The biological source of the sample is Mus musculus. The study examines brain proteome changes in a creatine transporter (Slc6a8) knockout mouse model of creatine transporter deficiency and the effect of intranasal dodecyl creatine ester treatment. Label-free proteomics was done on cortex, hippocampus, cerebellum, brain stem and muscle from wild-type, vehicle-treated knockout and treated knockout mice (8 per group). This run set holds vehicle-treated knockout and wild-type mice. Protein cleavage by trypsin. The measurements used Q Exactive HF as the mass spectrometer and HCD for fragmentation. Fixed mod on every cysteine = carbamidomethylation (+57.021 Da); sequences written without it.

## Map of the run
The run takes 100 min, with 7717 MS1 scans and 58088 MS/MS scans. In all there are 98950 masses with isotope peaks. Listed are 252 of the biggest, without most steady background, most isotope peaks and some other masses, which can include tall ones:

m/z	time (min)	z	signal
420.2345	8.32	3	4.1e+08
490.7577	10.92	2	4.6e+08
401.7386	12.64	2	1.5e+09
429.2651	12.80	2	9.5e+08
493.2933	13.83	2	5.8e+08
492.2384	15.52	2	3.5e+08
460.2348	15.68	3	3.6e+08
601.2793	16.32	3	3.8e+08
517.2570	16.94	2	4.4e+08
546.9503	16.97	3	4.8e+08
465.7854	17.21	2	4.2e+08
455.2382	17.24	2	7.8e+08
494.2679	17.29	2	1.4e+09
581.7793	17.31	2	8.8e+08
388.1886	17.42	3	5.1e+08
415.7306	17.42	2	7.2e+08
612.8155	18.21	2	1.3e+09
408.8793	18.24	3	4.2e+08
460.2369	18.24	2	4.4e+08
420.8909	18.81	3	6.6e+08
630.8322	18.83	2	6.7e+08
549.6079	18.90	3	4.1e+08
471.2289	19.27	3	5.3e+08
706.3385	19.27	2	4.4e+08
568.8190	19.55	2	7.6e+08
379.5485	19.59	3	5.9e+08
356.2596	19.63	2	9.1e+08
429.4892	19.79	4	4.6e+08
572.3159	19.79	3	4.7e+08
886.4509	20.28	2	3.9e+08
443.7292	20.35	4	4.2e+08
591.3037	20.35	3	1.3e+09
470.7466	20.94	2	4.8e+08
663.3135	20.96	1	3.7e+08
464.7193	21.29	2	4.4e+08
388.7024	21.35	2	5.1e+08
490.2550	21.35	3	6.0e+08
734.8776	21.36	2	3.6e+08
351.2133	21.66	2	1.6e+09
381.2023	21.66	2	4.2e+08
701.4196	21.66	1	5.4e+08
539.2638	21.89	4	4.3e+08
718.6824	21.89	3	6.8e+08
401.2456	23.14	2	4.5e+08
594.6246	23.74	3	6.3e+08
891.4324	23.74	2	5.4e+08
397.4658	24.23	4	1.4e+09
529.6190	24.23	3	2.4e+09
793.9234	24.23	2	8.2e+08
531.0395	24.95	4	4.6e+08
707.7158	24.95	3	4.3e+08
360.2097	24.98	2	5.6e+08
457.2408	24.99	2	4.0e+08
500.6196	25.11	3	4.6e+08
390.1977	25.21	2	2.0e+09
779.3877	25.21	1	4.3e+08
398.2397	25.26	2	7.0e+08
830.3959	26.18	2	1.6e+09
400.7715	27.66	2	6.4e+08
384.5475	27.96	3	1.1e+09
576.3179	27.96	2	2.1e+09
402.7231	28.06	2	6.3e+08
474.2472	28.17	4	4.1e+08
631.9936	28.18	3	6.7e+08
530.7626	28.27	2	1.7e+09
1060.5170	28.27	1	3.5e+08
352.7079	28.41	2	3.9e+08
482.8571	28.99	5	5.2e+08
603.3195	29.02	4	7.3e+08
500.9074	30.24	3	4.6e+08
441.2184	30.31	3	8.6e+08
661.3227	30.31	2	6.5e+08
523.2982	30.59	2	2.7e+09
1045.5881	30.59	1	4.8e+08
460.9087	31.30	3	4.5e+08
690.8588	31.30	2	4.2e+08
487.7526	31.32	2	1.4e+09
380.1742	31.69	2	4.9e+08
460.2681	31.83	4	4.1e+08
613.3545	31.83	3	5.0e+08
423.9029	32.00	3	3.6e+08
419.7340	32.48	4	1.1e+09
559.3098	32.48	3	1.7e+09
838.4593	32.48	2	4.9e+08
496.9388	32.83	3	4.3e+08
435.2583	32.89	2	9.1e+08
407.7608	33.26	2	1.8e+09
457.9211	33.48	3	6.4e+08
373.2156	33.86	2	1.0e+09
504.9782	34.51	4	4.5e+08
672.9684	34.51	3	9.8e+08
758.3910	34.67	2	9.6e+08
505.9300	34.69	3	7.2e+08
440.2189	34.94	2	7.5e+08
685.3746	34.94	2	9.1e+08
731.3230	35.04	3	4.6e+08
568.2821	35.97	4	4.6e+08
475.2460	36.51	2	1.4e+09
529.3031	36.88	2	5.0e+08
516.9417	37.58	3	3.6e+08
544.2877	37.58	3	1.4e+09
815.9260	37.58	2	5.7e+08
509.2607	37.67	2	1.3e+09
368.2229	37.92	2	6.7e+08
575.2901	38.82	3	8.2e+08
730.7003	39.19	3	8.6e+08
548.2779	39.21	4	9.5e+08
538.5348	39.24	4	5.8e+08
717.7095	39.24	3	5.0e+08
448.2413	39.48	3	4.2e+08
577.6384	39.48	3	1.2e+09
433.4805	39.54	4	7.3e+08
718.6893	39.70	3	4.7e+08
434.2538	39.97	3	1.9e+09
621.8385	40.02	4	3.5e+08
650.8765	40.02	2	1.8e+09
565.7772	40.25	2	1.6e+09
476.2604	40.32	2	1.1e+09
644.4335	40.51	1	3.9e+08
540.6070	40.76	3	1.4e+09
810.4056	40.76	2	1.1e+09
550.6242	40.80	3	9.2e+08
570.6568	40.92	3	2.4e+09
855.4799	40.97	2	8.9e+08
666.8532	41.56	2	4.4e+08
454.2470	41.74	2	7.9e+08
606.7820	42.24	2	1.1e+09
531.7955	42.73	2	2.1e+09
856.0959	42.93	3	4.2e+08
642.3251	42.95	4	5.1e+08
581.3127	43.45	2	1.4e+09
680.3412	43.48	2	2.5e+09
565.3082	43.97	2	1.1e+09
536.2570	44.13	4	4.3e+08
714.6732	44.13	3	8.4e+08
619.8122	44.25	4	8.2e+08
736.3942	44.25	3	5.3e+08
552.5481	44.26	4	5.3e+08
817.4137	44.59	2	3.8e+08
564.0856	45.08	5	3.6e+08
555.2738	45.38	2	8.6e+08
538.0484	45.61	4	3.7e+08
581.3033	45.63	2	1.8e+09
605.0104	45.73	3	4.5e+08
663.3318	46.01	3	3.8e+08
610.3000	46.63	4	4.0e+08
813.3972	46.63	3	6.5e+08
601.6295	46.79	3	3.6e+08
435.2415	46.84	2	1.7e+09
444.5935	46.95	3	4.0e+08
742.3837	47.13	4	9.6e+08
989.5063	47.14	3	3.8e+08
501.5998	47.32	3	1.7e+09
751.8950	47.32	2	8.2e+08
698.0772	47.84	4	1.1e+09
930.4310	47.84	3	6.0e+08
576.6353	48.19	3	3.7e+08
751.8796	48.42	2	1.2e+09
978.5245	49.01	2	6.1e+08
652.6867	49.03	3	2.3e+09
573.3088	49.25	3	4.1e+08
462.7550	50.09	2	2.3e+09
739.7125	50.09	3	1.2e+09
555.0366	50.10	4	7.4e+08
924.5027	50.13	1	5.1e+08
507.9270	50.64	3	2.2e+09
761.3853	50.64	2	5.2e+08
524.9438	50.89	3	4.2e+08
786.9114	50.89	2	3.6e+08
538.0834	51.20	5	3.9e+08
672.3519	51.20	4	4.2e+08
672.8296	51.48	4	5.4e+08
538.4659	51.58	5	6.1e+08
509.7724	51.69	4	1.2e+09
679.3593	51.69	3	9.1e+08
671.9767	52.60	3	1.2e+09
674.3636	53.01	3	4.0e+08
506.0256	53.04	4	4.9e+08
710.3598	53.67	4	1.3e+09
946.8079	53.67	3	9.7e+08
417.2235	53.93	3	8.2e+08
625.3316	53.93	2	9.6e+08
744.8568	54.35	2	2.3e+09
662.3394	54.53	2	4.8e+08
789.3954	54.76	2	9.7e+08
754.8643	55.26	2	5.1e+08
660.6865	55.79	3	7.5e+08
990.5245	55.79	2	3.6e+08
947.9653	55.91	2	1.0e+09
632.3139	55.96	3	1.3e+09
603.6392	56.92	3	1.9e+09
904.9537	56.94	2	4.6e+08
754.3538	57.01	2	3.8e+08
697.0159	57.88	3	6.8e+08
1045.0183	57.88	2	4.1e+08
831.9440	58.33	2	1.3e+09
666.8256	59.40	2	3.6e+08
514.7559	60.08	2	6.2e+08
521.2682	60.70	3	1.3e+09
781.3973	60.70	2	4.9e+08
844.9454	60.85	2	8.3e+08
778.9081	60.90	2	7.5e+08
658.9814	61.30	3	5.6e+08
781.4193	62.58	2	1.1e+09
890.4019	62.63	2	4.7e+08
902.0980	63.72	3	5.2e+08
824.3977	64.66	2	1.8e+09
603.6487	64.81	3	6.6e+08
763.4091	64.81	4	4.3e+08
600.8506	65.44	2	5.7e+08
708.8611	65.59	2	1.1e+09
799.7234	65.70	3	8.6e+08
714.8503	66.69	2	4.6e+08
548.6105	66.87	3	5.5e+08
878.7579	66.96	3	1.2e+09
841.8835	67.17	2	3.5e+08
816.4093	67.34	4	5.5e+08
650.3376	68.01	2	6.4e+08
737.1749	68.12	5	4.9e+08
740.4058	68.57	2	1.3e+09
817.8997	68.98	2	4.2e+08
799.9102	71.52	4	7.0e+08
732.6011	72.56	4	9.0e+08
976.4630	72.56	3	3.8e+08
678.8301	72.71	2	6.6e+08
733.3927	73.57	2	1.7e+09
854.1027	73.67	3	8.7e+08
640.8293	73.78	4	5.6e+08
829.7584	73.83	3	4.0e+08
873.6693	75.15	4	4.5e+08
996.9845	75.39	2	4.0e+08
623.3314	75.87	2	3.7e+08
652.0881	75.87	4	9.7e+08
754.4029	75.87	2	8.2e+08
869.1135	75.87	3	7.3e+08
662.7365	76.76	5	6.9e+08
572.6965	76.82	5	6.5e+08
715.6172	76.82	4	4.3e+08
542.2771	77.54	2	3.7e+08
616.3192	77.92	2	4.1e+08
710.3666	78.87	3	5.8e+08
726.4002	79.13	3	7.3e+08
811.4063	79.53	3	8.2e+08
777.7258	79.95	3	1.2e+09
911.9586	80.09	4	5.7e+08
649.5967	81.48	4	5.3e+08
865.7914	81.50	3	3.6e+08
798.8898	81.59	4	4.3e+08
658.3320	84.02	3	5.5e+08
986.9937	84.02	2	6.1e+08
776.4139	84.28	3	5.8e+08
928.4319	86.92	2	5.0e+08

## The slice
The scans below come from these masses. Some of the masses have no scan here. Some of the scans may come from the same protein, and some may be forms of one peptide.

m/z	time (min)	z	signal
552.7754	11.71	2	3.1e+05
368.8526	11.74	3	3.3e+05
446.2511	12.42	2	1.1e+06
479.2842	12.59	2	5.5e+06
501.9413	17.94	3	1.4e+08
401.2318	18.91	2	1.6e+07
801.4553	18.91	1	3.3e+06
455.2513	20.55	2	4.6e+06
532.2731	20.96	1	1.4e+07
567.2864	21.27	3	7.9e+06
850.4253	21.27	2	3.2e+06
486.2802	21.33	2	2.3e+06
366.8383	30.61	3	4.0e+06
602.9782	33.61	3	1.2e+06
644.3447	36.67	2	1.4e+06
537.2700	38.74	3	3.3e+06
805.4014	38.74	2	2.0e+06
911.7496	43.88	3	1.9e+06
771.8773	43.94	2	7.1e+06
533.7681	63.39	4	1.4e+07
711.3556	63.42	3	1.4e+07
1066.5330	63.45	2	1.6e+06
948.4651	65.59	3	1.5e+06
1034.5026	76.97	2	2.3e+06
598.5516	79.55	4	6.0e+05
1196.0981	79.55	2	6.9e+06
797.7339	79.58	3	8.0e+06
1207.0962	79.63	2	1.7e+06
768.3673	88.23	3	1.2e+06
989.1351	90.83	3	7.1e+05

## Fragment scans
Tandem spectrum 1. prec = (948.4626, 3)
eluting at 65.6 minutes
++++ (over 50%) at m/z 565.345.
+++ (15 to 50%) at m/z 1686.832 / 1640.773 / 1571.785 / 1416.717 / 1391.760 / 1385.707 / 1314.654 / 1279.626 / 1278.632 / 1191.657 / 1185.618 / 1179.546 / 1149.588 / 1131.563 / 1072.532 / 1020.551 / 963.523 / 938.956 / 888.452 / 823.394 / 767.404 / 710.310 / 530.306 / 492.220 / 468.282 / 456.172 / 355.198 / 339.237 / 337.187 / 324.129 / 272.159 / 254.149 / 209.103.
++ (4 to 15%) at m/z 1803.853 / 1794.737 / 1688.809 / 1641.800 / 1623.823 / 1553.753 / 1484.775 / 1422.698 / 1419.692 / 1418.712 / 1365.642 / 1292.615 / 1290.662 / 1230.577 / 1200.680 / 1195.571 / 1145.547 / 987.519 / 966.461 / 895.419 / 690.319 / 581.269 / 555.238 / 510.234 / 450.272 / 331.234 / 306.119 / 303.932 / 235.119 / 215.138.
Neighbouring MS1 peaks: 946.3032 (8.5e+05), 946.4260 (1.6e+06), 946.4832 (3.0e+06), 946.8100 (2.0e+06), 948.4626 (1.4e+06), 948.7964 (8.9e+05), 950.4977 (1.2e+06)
Matched peaks: 331.234 -> y3 | 565.345 -> y5 | 767.404 -> y7 | 963.523 -> y9 | 1020.551 -> y10 | 1149.588 -> y11 | 1278.632 -> y12 | 1553.753 -> y14 | 1640.773 -> y15 | 1803.853 -> y16 | 1179.546 -> y22^2 | 1365.642 -> y26^2 | 272.159 -> b3 | 254.149 -> b3-18 | 468.282 -> b5-18 | 1419.692 -> b14-18 | 456.172 -> int. PDGAD | 555.238 -> int. PDGADV | 1279.626 -> y12+i
Match: LGTITPDGADVYSFQEEGPVSDPHLAK
Confidence: 0.99
Other contenders: nothing close
From: Ubiquitin carboxyl-terminal hydrolase 13 (Usp13, Q5BKP2)

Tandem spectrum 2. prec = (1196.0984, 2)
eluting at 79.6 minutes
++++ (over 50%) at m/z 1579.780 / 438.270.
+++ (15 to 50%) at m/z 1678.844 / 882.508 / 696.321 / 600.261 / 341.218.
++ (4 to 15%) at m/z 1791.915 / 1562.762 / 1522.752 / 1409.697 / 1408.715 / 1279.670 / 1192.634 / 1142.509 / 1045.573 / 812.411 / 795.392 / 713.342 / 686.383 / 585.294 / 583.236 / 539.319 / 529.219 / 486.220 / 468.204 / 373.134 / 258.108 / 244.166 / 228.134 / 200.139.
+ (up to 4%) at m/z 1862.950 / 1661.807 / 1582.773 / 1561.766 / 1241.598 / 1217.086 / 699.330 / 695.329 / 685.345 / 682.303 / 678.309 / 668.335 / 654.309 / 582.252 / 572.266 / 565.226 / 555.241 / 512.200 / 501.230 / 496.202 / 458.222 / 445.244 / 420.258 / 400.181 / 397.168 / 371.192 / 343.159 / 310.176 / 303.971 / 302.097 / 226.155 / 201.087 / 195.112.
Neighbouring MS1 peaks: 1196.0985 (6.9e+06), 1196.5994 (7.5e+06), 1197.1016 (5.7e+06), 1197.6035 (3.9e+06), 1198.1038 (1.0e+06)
Matched peaks: 244.166 -> y2 | 341.218 -> y3 | 438.270 -> y4 | 539.319 -> y5 | 686.383 -> y6 | 882.508 -> y8 | 1045.573 -> y9 | 1192.634 -> y10 | 1279.670 -> y11 | 1408.715 -> y12 | 1522.752 -> y13 | 1579.780 -> y14 | 1678.844 -> y15 | 1791.915 -> y16 | 1862.950 -> y17 | 228.134 -> b2 | 343.159 -> b3 | 400.181 -> b4 | 529.219 -> b5 | 600.261 -> b6 | 713.342 -> b7 | 812.411 -> b8 | 226.155 -> y2-18 | 420.258 -> y4-18 | 1561.766 -> y14-18 | 1562.762 -> y14-17 | 1661.807 -> y15-17 | 512.200 -> b5-17 | 582.252 -> b6-18 | 583.236 -> b6-17 | 695.329 -> b7-18 | 696.321 -> b7-17 | 795.392 -> b8-17 | 200.139 -> a2 | 501.230 -> a5 | 572.266 -> a6 | 195.112 -> int. PP | 201.087 -> int. EA | 258.108 -> int. GEA | 302.097 -> int. DGE | 371.192 -> int. GEAL | 373.134 -> int. DGEA | 445.244 -> int. PVFT
Match: NIDGEALVGNESFYPVFTPPPK
Confidence: 0.99
Other contenders: nothing close
From: AMP deaminase 1 (Ampd1, Q3V1D3)

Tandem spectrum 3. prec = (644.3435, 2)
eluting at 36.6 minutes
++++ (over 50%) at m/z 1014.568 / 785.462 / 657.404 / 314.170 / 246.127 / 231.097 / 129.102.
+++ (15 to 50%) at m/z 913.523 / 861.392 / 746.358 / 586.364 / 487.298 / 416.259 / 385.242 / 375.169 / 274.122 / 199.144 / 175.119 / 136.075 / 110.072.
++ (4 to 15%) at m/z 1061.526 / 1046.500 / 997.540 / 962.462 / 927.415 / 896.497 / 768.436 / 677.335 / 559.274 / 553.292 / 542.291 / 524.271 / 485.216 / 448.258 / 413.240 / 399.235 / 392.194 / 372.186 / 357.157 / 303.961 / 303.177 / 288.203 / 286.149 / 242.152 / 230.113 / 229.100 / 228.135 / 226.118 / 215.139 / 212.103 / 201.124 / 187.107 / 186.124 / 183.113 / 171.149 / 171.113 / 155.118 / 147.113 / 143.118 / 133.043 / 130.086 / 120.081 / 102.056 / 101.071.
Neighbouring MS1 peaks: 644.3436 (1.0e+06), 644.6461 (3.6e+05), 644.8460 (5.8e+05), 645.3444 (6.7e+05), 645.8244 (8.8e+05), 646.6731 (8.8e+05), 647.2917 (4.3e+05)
Matched peaks: 175.119 -> y1 | 303.177 -> y2 | 416.259 -> y3 | 487.298 -> y4 | 586.364 -> y5 | 657.404 -> y6 | 785.462 -> y7 | 913.523 -> y8 | 1014.568 -> y9 | 274.122 -> b2 | 375.169 -> b3 | 286.149 -> y2-17 | 399.235 -> y3-17 | 768.436 -> y7-17 | 896.497 -> y8-17 | 997.540 -> y9-17 | 357.157 -> b3-18 | 485.216 -> b4-18 | 133.043 -> a1 | 246.127 -> a2 | 143.118 -> int. AV-28 | 171.113 -> int. AV | 212.103 -> int. TQ-18 | 215.139 -> int. LT | 230.113 -> int. TQ | 242.152 -> int. LQ | 101.071 -> Imm-Q
Match: CLTQQAVALQR
Confidence: 0.99
Other contenders: nothing close
From: Clustered mitochondria protein homolog (Cluh, Q5SW19)

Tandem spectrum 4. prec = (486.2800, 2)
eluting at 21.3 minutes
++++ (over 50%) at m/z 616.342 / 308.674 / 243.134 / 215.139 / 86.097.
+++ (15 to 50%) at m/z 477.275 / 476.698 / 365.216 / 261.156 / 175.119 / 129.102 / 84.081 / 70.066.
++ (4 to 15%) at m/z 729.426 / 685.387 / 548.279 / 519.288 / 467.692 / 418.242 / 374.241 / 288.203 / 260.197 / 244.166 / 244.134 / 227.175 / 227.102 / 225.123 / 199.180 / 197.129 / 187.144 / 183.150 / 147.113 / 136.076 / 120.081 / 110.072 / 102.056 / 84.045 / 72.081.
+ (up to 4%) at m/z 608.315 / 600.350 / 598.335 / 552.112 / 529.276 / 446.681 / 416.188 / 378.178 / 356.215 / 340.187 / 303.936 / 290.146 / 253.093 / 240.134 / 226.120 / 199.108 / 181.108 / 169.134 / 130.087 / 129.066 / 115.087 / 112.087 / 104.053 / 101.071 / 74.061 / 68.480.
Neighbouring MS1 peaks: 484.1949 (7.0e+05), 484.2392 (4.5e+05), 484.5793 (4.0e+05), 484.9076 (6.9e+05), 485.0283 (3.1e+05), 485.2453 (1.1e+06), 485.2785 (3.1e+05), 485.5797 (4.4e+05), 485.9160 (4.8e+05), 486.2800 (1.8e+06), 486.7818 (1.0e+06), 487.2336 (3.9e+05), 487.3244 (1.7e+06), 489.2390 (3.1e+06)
Matched peaks: 175.119 -> y1 | 290.146 -> y2 | 418.242 -> y3 | 519.288 -> y4 | 616.342 -> y5 | 308.674 -> y5^2 | 729.426 -> y6 | 365.216 -> y6^2 | 243.134 -> b2 | 356.215 -> b3 | 598.335 -> y5-18 | 225.123 -> b2-18 | 102.056 -> a1 | 215.139 -> a2 | 477.275 -> precursor-18^2 | 199.108 -> int. PT | 199.180 -> int. LL-28 | 227.175 -> int. LL | 70.066 -> Imm-P | 74.061 -> Imm-T | 84.045 -> Imm-E-18 | 84.081 -> Imm-K-17 | 86.097 -> Imm-L/I | 112.087 -> Imm-R-17
Match: ELLPTKDR
Confidence: 0.99
Other contenders: nothing close
From: Fibrinogen alpha chain (Fga, E9PV24)

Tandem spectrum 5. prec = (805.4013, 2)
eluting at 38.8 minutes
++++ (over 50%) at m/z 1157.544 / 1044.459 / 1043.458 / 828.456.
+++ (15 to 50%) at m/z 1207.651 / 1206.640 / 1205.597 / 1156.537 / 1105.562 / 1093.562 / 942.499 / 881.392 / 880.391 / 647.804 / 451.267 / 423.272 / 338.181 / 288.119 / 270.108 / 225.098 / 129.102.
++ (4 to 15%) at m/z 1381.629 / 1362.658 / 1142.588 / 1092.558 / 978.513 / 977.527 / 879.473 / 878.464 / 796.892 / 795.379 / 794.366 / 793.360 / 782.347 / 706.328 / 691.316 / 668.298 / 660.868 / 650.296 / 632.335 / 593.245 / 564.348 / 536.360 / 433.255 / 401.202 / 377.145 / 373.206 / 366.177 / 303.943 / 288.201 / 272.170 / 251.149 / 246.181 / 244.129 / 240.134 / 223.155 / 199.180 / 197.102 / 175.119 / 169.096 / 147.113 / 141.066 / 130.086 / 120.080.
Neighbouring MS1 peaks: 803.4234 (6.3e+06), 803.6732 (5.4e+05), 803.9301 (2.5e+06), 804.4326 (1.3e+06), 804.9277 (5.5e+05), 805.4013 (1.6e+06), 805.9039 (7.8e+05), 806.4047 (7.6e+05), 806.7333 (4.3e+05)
Matched peaks: 175.119 -> y1 | 288.201 -> y2 | 632.335 -> y6 | 828.456 -> y8 | 942.499 -> y9 | 1105.562 -> y10 | 377.145 -> b3 | 668.298 -> b5 | 782.347 -> b6 | 650.296 -> b5-18 | 796.892 -> precursor-17^2 | 120.080 -> Imm-F
Match: FNDKYNPVGASELR
Confidence: 0.99
Other contenders: nothing close
From: AMP deaminase 1 (Ampd1, Q3V1D3)

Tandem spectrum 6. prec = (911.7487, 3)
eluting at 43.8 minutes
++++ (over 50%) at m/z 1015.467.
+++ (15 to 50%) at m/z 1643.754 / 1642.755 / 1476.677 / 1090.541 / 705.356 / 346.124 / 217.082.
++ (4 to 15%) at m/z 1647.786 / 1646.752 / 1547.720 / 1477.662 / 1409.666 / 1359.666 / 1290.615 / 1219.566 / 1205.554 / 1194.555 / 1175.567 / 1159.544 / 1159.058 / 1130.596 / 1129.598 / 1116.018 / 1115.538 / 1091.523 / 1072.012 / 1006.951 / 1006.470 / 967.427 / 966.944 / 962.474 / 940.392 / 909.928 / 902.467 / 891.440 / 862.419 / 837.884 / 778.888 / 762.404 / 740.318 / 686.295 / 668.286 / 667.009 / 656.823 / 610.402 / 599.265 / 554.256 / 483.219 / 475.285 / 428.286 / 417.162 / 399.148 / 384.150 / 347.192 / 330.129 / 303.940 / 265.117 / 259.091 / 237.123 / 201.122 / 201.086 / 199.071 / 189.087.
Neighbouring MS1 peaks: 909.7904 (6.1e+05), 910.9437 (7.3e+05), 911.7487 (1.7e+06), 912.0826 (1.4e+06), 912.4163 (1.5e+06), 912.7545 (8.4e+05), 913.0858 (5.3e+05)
Matched peaks: 347.192 -> y3 | 475.285 -> y4 | 762.404 -> y7 | 891.440 -> y8 | 962.474 -> y9 | 1090.541 -> y11 | 1219.566 -> y12 | 1290.615 -> y13 | 1476.677 -> y15 | 1547.720 -> y16 | 909.928 -> y19^2 | 966.944 -> y20^2 | 1015.467 -> y21^2 | 1072.012 -> y22^2 | 1115.538 -> y23^2 | 1159.058 -> y24^2 | 1194.555 -> y25^2 | 217.082 -> b2 | 346.124 -> b3 | 417.162 -> b4 | 1006.470 -> y21-18^2 | 1006.951 -> y21-17^2 | 199.071 -> b2-18 | 399.148 -> b4-18 | 686.295 -> b7-18 | 189.087 -> a2 | 201.086 -> int. EA | 201.122 -> int. SL | 259.091 -> int. EE | 330.129 -> int. EEA | 384.150 -> int. PNGD | 483.219 -> int. PNGDV | 554.256 -> int. PNGDVA
Match: SEEASSLPNGDVAGEAEGAAEGTEKAEK
Confidence: 0.99
Other contenders: nothing close
From: SH3 domain-binding glutamic acid-rich protein (Sh3bgr, Q9WUZ7)

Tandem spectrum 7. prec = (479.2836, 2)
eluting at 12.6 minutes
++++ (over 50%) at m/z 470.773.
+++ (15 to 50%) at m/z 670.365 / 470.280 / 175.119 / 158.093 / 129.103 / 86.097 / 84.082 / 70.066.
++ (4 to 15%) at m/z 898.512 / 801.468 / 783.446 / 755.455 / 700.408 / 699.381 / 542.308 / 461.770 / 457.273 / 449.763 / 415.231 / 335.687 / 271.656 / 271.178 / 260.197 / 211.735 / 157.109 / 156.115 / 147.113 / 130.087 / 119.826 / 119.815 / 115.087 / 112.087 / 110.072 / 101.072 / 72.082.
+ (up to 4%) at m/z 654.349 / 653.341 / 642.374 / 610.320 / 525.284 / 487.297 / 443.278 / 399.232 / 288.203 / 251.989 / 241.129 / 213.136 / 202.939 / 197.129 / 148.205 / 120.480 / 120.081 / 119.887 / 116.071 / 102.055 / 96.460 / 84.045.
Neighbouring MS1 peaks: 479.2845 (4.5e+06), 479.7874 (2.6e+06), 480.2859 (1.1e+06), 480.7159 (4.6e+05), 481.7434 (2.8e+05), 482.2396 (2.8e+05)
Matched peaks: 175.119 -> y1 | 288.203 -> y2 | 487.297 -> y4 | 700.408 -> y6 | 801.468 -> y7 | 542.308 -> b5 | 271.656 -> b5^2 | 670.365 -> b6 | 335.687 -> b6^2 | 783.446 -> b7 | 157.109 -> y1-18 | 158.093 -> y1-17 | 271.178 -> y2-17 | 399.232 -> y3-17 | 241.129 -> b2-17 | 525.284 -> b5-17 | 653.341 -> b6-17 | 642.374 -> a6 | 755.455 -> a7 | 470.280 -> precursor-18^2 | 470.773 -> precursor-17^2 | 72.082 -> Imm-V | 84.045 -> Imm-Q-17 | 86.097 -> Imm-L/I | 101.072 -> Imm-Q | 112.087 -> Imm-R-17
Match: RTNVAQIR
Confidence: 0.99
Other contenders: nothing close
From: AMP deaminase 1 (Ampd1, Q3V1D3)

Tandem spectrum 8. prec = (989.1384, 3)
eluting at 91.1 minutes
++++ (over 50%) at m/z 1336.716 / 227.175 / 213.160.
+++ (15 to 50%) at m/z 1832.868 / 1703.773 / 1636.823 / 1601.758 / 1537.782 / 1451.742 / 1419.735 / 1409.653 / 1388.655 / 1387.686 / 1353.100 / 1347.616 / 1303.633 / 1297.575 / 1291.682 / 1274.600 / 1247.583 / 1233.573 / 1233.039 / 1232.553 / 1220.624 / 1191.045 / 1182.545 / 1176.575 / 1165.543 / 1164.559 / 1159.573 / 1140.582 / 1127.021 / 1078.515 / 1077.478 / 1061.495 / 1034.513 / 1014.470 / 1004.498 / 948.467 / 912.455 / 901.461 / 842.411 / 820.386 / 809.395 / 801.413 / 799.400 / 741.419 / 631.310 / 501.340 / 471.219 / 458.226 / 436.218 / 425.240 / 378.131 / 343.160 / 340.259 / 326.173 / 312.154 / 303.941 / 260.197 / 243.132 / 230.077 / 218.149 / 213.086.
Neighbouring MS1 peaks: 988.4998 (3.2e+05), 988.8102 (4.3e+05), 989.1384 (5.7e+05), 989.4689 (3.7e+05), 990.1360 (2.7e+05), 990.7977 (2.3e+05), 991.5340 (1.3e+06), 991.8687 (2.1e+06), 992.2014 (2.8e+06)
Matched peaks: 631.310 -> y6 | 801.413 -> y8 | 1061.495 -> y19^2 | 213.160 -> b2 | 842.411 -> b7 | 1387.686 -> y13-17 | 1182.545 -> b10-17
Match: VLNDRDEEVELCSSVECKGIIGNDGR selected as M+2
Confidence: 0.50
Other contenders: nothing close
From: Clustered mitochondria protein homolog (Cluh, Q5SW19), if the peptide is right

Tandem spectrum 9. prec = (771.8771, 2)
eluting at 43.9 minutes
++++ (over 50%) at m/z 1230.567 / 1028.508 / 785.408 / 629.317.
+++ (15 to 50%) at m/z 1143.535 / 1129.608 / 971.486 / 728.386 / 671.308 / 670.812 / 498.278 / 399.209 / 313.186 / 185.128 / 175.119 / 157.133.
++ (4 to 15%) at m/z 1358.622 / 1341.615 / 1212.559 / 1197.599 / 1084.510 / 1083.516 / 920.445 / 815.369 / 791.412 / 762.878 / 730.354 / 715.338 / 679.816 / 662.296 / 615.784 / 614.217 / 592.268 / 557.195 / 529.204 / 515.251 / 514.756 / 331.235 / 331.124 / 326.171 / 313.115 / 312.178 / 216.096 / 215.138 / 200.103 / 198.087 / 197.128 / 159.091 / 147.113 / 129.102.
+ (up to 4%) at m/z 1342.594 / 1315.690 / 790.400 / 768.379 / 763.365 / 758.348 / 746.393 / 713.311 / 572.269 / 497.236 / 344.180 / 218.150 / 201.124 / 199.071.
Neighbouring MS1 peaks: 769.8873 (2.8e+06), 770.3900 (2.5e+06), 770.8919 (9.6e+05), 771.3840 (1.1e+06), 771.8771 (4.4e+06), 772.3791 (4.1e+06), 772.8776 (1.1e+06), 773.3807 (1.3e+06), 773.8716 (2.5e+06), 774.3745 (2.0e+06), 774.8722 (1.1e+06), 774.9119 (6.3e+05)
Matched peaks: no ion series assigned
Match: no confident match

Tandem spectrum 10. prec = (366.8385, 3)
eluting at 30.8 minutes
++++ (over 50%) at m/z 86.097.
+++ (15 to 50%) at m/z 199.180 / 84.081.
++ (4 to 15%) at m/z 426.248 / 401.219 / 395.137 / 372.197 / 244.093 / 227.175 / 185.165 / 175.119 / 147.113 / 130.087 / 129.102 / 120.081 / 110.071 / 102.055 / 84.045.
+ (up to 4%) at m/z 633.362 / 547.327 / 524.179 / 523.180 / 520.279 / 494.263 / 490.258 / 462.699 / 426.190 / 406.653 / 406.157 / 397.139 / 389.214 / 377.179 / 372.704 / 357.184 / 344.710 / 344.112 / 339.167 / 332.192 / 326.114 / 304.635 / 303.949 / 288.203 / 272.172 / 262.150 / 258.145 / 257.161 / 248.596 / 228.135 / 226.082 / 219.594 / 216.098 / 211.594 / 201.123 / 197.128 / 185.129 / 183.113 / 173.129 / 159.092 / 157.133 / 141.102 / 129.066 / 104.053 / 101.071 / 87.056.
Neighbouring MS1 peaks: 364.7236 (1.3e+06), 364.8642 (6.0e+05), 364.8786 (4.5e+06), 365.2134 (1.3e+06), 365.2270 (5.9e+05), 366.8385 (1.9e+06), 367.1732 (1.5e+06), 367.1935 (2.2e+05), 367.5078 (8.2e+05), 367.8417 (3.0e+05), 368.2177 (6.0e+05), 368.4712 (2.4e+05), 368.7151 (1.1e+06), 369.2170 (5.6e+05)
Matched peaks: no ion series assigned
Match: none found

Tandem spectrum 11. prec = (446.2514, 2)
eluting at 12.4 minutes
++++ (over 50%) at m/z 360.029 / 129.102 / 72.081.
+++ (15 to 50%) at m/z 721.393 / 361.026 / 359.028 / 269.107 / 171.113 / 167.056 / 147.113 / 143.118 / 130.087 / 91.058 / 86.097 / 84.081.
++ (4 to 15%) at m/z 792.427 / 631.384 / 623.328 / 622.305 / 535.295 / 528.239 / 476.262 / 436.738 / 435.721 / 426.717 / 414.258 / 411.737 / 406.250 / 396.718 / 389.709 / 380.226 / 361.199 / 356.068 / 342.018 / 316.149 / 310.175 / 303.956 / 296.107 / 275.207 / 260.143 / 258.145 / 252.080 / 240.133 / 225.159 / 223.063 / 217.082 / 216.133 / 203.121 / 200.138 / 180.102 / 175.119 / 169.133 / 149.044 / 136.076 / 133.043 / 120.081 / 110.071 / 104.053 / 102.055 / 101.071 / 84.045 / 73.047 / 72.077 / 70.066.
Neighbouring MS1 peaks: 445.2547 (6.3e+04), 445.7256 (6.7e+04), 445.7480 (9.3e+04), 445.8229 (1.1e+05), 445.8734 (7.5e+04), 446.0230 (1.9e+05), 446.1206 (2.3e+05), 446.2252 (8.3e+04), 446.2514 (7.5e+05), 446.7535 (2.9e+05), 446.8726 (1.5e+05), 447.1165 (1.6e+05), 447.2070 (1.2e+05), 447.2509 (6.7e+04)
Matched peaks: 147.113 -> y1 | 275.207 -> y2 | 406.250 -> y3 | 535.295 -> y4 | 721.393 -> y6 | 361.199 -> y6^2 | 792.427 -> y7 | 396.718 -> y7^2 | 171.113 -> b2 | 129.102 -> y1-18 | 130.087 -> y1-17 | 143.118 -> a2 | 240.133 -> int. AVS-18 | 258.145 -> int. AVS | 316.149 -> int. VSE | 72.081 -> Imm-V | 84.045 -> Imm-E-18 | 84.081 -> Imm-K-17 | 102.055 -> Imm-E | 104.053 -> Imm-M
Match: VAVSEMKK
Confidence: 0.98
Other contenders: nothing close
From: Cytoplasmic aconitate hydratase (Aco1, P28271)

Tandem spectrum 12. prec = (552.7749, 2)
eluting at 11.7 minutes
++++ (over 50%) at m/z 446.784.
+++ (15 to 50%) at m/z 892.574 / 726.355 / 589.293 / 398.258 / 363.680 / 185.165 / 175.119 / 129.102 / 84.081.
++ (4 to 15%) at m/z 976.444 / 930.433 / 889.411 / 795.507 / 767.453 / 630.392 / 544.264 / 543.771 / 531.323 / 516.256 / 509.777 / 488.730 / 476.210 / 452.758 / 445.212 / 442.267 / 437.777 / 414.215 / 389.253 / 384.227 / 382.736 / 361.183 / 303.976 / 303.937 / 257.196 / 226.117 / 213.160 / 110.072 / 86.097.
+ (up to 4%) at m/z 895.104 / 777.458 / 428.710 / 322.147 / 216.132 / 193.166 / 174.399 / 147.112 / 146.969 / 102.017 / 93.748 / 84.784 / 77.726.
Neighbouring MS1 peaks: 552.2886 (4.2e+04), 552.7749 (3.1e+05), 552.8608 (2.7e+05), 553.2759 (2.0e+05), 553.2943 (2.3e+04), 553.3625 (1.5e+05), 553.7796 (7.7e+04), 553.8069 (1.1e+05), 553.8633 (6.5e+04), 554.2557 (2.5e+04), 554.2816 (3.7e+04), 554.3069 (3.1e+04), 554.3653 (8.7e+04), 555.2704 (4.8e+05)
Matched peaks: 175.119 -> y1 | 361.183 -> y3 | 476.210 -> y4 | 589.293 -> y5 | 726.355 -> y6 | 363.680 -> y6^2 | 889.411 -> y7 | 445.212 -> y7^2 | 976.444 -> y8 | 488.730 -> y8^2 | 216.132 -> b2 | 516.256 -> b4 | 930.433 -> b8 | 543.771 -> precursor-18^2 | 544.264 -> precursor-17^2 | 414.215 -> int. YHI | 84.081 -> Imm-K-17 | 86.097 -> Imm-L/I | 110.072 -> Imm-H
Match: KSYHIDADR
Confidence: 0.99
Other contenders: nothing close
From: AMP deaminase 1 (Ampd1, Q3V1D3)

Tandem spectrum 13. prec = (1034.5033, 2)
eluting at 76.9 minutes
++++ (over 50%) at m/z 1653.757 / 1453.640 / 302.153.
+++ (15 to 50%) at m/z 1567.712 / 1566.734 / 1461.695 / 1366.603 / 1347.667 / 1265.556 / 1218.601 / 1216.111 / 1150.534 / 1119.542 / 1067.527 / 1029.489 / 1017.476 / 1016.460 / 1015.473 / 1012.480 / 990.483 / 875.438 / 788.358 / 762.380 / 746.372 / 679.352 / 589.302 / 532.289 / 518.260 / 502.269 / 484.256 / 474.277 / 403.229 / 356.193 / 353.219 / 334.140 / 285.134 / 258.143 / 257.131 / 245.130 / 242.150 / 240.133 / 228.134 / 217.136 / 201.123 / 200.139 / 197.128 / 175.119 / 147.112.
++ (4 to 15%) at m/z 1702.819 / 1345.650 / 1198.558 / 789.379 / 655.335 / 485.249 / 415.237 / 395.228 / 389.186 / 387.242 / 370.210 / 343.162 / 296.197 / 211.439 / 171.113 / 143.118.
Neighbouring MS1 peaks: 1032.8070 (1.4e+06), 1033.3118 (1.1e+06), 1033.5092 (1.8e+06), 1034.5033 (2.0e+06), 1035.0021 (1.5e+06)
Matched peaks: 147.112 -> y1 | 395.228 -> y3 | 532.289 -> y4 | 679.352 -> y5 | 1150.534 -> y9 | 1265.556 -> y10 | 1366.603 -> y11 | 1453.640 -> y12 | 1566.734 -> y13 | 1653.757 -> y14 | 171.113 -> b2 | 302.153 -> b3 | 415.237 -> b4 | 502.269 -> b5 | 484.256 -> b5-18 | 1015.473 -> b10-18 | 143.118 -> a2 | 387.242 -> a4 | 474.277 -> a5 | 788.358 -> int. PMQFHF
Match: GLMISLSTDDPMQFHFTK
Confidence: 0.90
Other contenders: nothing close
From: AMP deaminase 1 (Ampd1, Q3V1D3)

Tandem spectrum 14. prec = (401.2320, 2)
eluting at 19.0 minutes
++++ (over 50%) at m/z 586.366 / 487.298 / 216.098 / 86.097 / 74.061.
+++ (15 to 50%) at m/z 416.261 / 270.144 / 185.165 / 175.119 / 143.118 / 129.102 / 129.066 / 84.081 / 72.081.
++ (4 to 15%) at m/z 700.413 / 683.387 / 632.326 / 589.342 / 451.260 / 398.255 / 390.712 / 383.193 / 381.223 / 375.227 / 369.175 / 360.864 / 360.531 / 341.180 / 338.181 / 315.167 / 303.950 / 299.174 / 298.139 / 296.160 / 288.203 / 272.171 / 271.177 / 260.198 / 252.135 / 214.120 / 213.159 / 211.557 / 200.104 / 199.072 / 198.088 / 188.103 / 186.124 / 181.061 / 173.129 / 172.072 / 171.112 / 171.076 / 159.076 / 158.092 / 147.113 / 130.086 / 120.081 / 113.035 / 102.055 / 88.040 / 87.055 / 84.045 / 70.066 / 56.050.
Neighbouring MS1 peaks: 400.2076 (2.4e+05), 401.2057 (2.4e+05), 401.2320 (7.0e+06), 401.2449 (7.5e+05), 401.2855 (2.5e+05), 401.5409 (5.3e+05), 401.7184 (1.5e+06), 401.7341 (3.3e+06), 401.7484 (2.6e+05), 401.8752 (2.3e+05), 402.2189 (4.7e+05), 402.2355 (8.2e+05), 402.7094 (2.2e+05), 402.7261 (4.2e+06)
Relative to scan 7, the neutral mass is about 156.10 Da lighter. The peaks in common include scan 7's y1, y2, y4 and y6.
Matched peaks: 175.119 -> y1 | 288.203 -> y2 | 416.261 -> y3 | 487.298 -> y4 | 586.366 -> y5 | 700.413 -> y6 | 216.098 -> b2 | 315.167 -> b3 | 158.092 -> y1-17 | 271.177 -> y2-17 | 683.387 -> y6-17 | 198.088 -> b2-18 | 199.072 -> b2-17 | 298.139 -> b3-17 | 369.175 -> b4-17 | 74.061 -> a1 | 188.103 -> a2 | 143.118 -> int. VA-28 | 171.112 -> int. VA | 186.124 -> int. NV-28 | 200.104 -> int. AQ | 214.120 -> int. NV | 299.174 -> int. VAQ | 72.081 -> Imm-V | 84.045 -> Imm-Q-17 | 86.097 -> Imm-L/I | 87.055 -> Imm-N
Match: TNVAQIR
Confidence: 0.99
Other contenders: nothing close
From: AMP deaminase 1 (Ampd1, Q3V1D3) (or a close relative)

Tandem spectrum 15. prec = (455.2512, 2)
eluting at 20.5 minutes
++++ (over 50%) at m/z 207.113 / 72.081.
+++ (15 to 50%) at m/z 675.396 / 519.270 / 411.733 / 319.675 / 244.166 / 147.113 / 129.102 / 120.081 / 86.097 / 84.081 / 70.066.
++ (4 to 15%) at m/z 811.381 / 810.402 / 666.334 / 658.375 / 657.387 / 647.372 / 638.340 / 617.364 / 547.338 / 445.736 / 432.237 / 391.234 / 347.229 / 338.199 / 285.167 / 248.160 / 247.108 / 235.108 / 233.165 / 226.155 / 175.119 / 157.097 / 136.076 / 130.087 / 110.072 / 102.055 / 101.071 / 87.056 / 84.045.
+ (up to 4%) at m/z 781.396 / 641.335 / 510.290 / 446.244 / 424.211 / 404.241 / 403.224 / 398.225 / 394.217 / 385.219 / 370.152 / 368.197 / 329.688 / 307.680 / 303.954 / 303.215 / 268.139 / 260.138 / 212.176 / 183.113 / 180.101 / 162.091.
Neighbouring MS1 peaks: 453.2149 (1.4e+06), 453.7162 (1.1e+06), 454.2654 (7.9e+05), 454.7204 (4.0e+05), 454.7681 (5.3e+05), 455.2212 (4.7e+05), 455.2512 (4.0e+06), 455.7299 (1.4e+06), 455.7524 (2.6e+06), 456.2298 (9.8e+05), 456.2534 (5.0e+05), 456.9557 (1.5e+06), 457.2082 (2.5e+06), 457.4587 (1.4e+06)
Matched peaks: 147.113 -> y1 | 244.166 -> y2 | 391.234 -> y3 | 547.338 -> y4 | 675.396 -> y5 | 338.199 -> y5^2 | 411.733 -> y6^2 | 235.108 -> b2 | 519.270 -> b4 | 260.138 -> b4^2 | 666.334 -> b5 | 129.102 -> y1-18 | 130.087 -> y1-17 | 226.155 -> y2-18 | 658.375 -> y5-17 | 329.688 -> y5-17^2 | 403.224 -> y6-17^2 | 207.113 -> a2 | 638.340 -> a5 | 446.244 -> precursor-18^2 | 285.167 -> int. QR | 432.237 -> int. FQR | 70.066 -> Imm-P | 84.045 -> Imm-Q-17 | 84.081 -> Imm-K-17 | 101.071 -> Imm-Q | 120.081 -> Imm-F
Match: SFQRFPK
Confidence: 0.99
Other contenders: nothing close
From: AMP deaminase 1 (Ampd1, Q3V1D3)

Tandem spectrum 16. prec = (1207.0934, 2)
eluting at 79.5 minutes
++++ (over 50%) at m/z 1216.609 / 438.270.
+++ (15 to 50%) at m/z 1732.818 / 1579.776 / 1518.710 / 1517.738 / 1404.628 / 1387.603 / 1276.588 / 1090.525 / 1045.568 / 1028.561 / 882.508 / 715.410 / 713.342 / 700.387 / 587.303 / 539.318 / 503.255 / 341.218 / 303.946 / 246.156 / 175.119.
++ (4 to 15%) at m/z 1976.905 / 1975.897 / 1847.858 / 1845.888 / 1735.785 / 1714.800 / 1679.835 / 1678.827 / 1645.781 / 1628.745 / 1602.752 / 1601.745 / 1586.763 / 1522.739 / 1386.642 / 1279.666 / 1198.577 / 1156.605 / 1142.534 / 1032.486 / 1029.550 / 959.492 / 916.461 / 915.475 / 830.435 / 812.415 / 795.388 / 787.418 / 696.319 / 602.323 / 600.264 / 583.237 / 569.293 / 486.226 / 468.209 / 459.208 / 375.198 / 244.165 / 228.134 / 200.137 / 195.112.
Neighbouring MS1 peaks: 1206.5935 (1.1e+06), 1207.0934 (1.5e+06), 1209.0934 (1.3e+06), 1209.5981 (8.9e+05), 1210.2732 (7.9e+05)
Relative to scan 2, this peptide measures about 21.99 Da heavier. Shared peaks include that scan's b8, y2, y3, y4, y5, y8, y9 and y11. Shifted by that mass: scan 2's y14 to 1601.745.
Matched peaks: 244.165 -> y2 | 341.218 -> y3 | 438.270 -> y4 | 539.318 -> y5 | 882.508 -> y8 | 1045.568 -> y9 | 1279.666 -> y11 | 1601.745 -> y14 | 228.134 -> b2 | 600.264 -> b6 | 713.342 -> b7 | 812.415 -> b8 | 1975.897 -> b18 | 583.237 -> b6-17 | 696.319 -> b7-17 | 795.388 -> b8-17 | 200.137 -> a2 | 1198.577 -> precursor-17^2 | 1602.752 -> y14+i | 1976.905 -> b18+i
Match: NIDGEALVGNESFYPVFTPPPK + a sodium ion in place of a proton (+21.982 Da) (site open)
Confidence: 0.90
Other contenders: nothing close
From: AMP deaminase 1 (Ampd1, Q3V1D3)

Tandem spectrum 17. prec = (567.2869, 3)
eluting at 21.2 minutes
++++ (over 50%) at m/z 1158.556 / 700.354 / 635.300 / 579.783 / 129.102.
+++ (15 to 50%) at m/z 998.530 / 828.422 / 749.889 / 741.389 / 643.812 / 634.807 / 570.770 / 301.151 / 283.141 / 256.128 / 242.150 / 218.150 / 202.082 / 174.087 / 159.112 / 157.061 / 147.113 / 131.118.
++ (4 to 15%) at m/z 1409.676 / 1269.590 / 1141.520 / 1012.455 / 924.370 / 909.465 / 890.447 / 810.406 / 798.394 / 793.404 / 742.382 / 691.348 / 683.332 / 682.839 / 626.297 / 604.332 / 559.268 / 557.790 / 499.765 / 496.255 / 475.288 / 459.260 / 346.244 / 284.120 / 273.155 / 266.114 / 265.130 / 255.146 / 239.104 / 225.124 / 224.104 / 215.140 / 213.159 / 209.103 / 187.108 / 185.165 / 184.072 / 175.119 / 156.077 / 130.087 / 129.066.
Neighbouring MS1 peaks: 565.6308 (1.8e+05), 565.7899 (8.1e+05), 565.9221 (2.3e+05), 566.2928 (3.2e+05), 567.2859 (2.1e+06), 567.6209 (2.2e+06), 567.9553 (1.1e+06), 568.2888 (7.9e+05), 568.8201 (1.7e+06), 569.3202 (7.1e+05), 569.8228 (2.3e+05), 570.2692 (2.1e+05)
Matched peaks: 147.113 -> y1 | 218.150 -> y2 | 346.244 -> y3 | 475.288 -> y4 | 604.332 -> y5 | 741.389 -> y6 | 828.422 -> y7 | 998.530 -> y9 | 499.765 -> y9^2 | 1158.556 -> y10 | 579.783 -> y10^2 | 643.812 -> y11^2 | 700.354 -> y12^2 | 749.889 -> y13^2 | 793.404 -> y14^2 | 202.082 -> b2 | 301.151 -> b3 | 129.102 -> y1-18 | 130.087 -> y1-17 | 810.406 -> y7-18 | 1269.590 -> y11-17 | 634.807 -> y11-18^2 | 635.300 -> y11-17^2 | 691.348 -> y12-18^2 | 184.072 -> b2-18 | 283.141 -> b3-18 | 174.087 -> a2 | 273.155 -> a3 | 159.112 -> int. SV-28 | 185.165 -> int. VL-28 | 187.108 -> int. SV | 213.159 -> int. VL | 242.150 -> int. LQ
Match: NSVLQCGISHEEKAK
Confidence: 0.99
Other contenders: nothing close
From: AMP deaminase 1 (Ampd1, Q3V1D3)

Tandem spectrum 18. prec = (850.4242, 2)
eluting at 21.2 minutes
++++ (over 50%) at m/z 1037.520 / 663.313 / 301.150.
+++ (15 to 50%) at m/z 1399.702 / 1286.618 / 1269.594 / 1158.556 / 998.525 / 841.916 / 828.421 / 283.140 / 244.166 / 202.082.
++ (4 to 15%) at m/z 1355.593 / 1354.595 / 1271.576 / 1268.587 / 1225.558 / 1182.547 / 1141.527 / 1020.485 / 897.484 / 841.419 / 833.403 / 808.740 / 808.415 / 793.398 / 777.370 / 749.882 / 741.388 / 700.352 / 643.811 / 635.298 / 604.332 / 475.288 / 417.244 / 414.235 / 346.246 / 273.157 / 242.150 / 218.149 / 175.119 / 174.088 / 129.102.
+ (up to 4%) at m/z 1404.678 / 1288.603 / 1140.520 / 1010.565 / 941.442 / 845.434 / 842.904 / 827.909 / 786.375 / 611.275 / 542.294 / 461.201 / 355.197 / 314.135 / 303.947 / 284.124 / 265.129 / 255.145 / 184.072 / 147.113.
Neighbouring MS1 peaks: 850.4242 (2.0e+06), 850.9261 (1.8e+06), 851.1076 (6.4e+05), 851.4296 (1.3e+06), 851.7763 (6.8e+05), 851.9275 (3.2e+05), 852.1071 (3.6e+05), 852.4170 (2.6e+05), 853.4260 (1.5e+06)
The same neutral mass as scan 17, at another charge and at about the same time. Shared peaks include that scan's y6, y7, y9, y10, y11^2, y12^2, y13^2 and y14^2.
Matched peaks: 147.113 -> y1 | 218.149 -> y2 | 346.246 -> y3 | 475.288 -> y4 | 604.332 -> y5 | 741.388 -> y6 | 828.421 -> y7 | 998.525 -> y9 | 1158.556 -> y10 | 1286.618 -> y11 | 643.811 -> y11^2 | 1399.702 -> y12 | 700.352 -> y12^2 | 749.882 -> y13^2 | 793.398 -> y14^2 | 202.082 -> b2 | 301.150 -> b3 | 414.235 -> b4 | 542.294 -> b5 | 1225.558 -> b11 | 1354.595 -> b12 | 777.370 -> b14^2 | 129.102 -> y1-18 | 1141.527 -> y10-17 | 1269.594 -> y11-17 | 635.298 -> y11-17^2 | 184.072 -> b2-18 | 283.140 -> b3-18 | 284.124 -> b3-17 | 941.442 -> b9-18 | 174.088 -> a2 | 273.157 -> a3 | 841.419 -> precursor-18^2 | 841.916 -> precursor-17^2 | 242.150 -> int. LQ | 1355.593 -> b12+i
Match: NSVLQCGISHEEKAK
Confidence: 0.99
Other contenders: nothing close
From: AMP deaminase 1 (Ampd1, Q3V1D3)

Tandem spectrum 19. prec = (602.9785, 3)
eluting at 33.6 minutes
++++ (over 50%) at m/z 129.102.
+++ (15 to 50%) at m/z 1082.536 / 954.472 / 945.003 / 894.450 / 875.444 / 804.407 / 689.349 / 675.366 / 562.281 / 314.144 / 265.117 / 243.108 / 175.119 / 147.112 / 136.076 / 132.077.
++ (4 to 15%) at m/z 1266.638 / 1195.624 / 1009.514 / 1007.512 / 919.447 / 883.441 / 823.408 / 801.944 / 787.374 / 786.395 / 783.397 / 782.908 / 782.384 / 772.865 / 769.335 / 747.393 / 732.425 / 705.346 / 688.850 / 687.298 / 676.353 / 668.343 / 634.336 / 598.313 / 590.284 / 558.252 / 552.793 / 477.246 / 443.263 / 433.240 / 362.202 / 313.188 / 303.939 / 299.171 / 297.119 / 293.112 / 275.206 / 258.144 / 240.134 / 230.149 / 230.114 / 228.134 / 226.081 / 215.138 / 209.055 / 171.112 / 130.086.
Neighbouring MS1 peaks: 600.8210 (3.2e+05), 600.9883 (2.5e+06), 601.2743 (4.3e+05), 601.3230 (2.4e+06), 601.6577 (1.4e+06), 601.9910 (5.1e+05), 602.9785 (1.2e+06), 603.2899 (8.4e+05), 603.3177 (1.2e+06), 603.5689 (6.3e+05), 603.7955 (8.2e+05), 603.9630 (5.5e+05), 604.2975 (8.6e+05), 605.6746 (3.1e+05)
Matched peaks: 175.119 -> y1 | 668.343 -> y5 | 782.384 -> y6 | 883.441 -> y7 | 954.472 -> y8 | 1082.536 -> y9 | 1195.624 -> y10 | 598.313 -> y10^2 | 1266.638 -> y11 | 747.393 -> y13^2 | 782.908 -> y14^2 | 243.108 -> b2 | 314.144 -> b3 | 688.850 -> y12-18^2 | 689.349 -> y12-17^2 | 226.081 -> b2-17 | 297.119 -> b3-17 | 1007.512 -> b10-18 | 299.171 -> int. QAV | 313.188 -> int. QAL
Match: NQAVQALQATNHNLER
Confidence: 0.99
Other contenders: nothing close
From: Ubiquitin carboxyl-terminal hydrolase 13 (Usp13, Q5BKP2)

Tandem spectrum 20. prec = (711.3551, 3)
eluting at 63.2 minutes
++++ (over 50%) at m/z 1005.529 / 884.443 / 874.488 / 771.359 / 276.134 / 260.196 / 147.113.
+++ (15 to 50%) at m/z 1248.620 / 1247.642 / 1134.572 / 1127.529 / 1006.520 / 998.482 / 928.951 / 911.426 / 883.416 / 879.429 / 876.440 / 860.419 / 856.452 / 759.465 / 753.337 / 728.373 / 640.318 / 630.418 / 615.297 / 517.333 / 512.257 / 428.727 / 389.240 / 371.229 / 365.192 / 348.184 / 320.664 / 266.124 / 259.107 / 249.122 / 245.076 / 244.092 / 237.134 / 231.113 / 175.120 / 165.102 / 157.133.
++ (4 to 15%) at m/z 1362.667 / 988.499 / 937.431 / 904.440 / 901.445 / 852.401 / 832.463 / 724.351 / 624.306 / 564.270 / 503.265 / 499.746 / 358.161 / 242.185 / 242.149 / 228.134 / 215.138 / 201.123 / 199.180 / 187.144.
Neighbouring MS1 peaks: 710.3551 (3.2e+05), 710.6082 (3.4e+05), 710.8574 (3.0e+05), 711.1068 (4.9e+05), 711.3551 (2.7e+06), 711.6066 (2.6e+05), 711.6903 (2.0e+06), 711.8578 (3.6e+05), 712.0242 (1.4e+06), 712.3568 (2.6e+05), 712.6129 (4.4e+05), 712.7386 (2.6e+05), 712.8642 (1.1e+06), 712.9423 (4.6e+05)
Matched peaks: 147.113 -> y1 | 260.196 -> y2 | 389.240 -> y3 | 517.333 -> y4 | 630.418 -> y5 | 759.465 -> y6 | 874.488 -> y7 | 1005.529 -> y8 | 503.265 -> y8^2 | 1134.572 -> y9 | 1248.620 -> y10 | 879.429 -> y14^2 | 276.134 -> b2 | 512.257 -> b4 | 640.318 -> b5 | 320.664 -> b5^2 | 771.359 -> b6 | 884.443 -> b7 | 998.482 -> b8 | 499.746 -> b8^2 | 1127.529 -> b9 | 564.270 -> b9^2 | 242.185 -> y2-18 | 371.229 -> y3-18 | 988.499 -> y8-17 | 259.107 -> b2-17 | 856.452 -> a7 | 228.134 -> int. QV | 237.134 -> int. VH | 244.092 -> int. NE | 245.076 -> int. DE | 266.124 -> int. HQ | 358.161 -> int. DEL | 365.192 -> int. QVH
Match: FQVHQMLNEMDELKELK
Confidence: 0.99
Other contenders: nothing close
From: AMP deaminase 1 (Ampd1, Q3V1D3)

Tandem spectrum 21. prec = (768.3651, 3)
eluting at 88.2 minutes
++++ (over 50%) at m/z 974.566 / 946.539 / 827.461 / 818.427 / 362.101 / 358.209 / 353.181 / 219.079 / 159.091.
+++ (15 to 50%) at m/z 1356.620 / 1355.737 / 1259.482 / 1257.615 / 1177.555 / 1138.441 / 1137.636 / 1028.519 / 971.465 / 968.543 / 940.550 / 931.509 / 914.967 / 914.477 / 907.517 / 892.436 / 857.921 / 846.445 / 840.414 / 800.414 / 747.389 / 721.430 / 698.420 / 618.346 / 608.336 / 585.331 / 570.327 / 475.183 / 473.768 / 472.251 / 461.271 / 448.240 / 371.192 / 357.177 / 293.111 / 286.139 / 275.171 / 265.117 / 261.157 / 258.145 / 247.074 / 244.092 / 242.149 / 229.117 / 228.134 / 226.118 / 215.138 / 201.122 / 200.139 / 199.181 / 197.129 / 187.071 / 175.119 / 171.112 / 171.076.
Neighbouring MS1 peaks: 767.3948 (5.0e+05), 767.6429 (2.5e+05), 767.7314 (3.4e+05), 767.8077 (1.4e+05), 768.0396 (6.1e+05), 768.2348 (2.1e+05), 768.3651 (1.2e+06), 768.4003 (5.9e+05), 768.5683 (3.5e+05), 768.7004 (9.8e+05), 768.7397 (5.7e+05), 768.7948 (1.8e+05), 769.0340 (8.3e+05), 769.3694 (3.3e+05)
Matched peaks: 448.240 -> y4 | 618.346 -> y6 | 747.389 -> y7 | 818.427 -> y8 | 931.509 -> y9 | 293.111 -> b2 | 800.414 -> y8-18 | 914.477 -> y9-17 | 265.117 -> a2 | 159.091 -> Imm-W
Match: YETWCYELNLIAEGLKATE
Confidence: 0.90
Other contenders: nothing close
From: AMP deaminase 1 (Ampd1, Q3V1D3)

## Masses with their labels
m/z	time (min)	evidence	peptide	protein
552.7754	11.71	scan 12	KSYHIDADR	Ampd1
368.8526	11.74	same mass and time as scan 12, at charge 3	KSYHIDADR	Ampd1
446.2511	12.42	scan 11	VAVSEMKK	Aco1
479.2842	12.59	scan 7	RTNVAQIR	Ampd1
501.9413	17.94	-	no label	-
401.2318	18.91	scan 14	TNVAQIR	Ampd1 (or a close relative)
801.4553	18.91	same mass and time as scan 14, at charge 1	TNVAQIR	Ampd1 (or a close relative)
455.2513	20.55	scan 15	SFQRFPK	Ampd1
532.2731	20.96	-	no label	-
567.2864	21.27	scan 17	NSVLQCGISHEEKAK	Ampd1
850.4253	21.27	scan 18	NSVLQCGISHEEKAK	Ampd1
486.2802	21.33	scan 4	ELLPTKDR	Fga
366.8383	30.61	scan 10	no label	-
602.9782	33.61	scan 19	NQAVQALQATNHNLER	Usp13
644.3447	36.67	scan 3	CLTQQAVALQR	Cluh
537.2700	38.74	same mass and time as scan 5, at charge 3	FNDKYNPVGASELR	Ampd1
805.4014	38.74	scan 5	FNDKYNPVGASELR	Ampd1
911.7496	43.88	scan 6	SEEASSLPNGDVAGEAEGAAEGTEKAEK	Sh3bgr
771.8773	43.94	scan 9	no label	-
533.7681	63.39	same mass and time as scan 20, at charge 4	FQVHQMLNEMDELKELK	Ampd1
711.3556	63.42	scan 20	FQVHQMLNEMDELKELK	Ampd1
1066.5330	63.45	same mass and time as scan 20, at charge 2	FQVHQMLNEMDELKELK	Ampd1
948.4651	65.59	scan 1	LGTITPDGADVYSFQEEGPVSDPHLAK	Usp13
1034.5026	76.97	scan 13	GLMISLSTDDPMQFHFTK	Ampd1
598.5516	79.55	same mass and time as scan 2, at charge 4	NIDGEALVGNESFYPVFTPPPK	Ampd1
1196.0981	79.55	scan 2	NIDGEALVGNESFYPVFTPPPK	Ampd1
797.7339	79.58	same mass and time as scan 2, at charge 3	NIDGEALVGNESFYPVFTPPPK	Ampd1
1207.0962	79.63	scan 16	NIDGEALVGNESFYPVFTPPPK with a sodium ion in place of a proton (+21.982 Da); the site is not settled	Ampd1
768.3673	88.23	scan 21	YETWCYELNLIAEGLKATE	Ampd1
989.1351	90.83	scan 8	VLNDRDEEVELCSSVECKGIIGNDGR selected as M+2 (uncertain)	Cluh, if the peptide is right

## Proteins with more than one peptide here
- Scans 1 and 19: 2 peptides of Ubiquitin carboxyl-terminal hydrolase 13 (Usp13, Q5BKP2). These scans cover residues 258-284 and 739-754 of its 858 residues.
- Scans 2, 5, 7, 12, 13, 14, 15, 16, 17, 18, 20 and 21: 10 peptides of AMP deaminase 1 (Ampd1, Q3V1D3). These scans cover residues 152-158, 166-187, 269-285, 319-327, 373-386, 639-656, 683-697, 715-722 and 727-745 of its 745 residues. 1 of the peptides could also come from a close relative.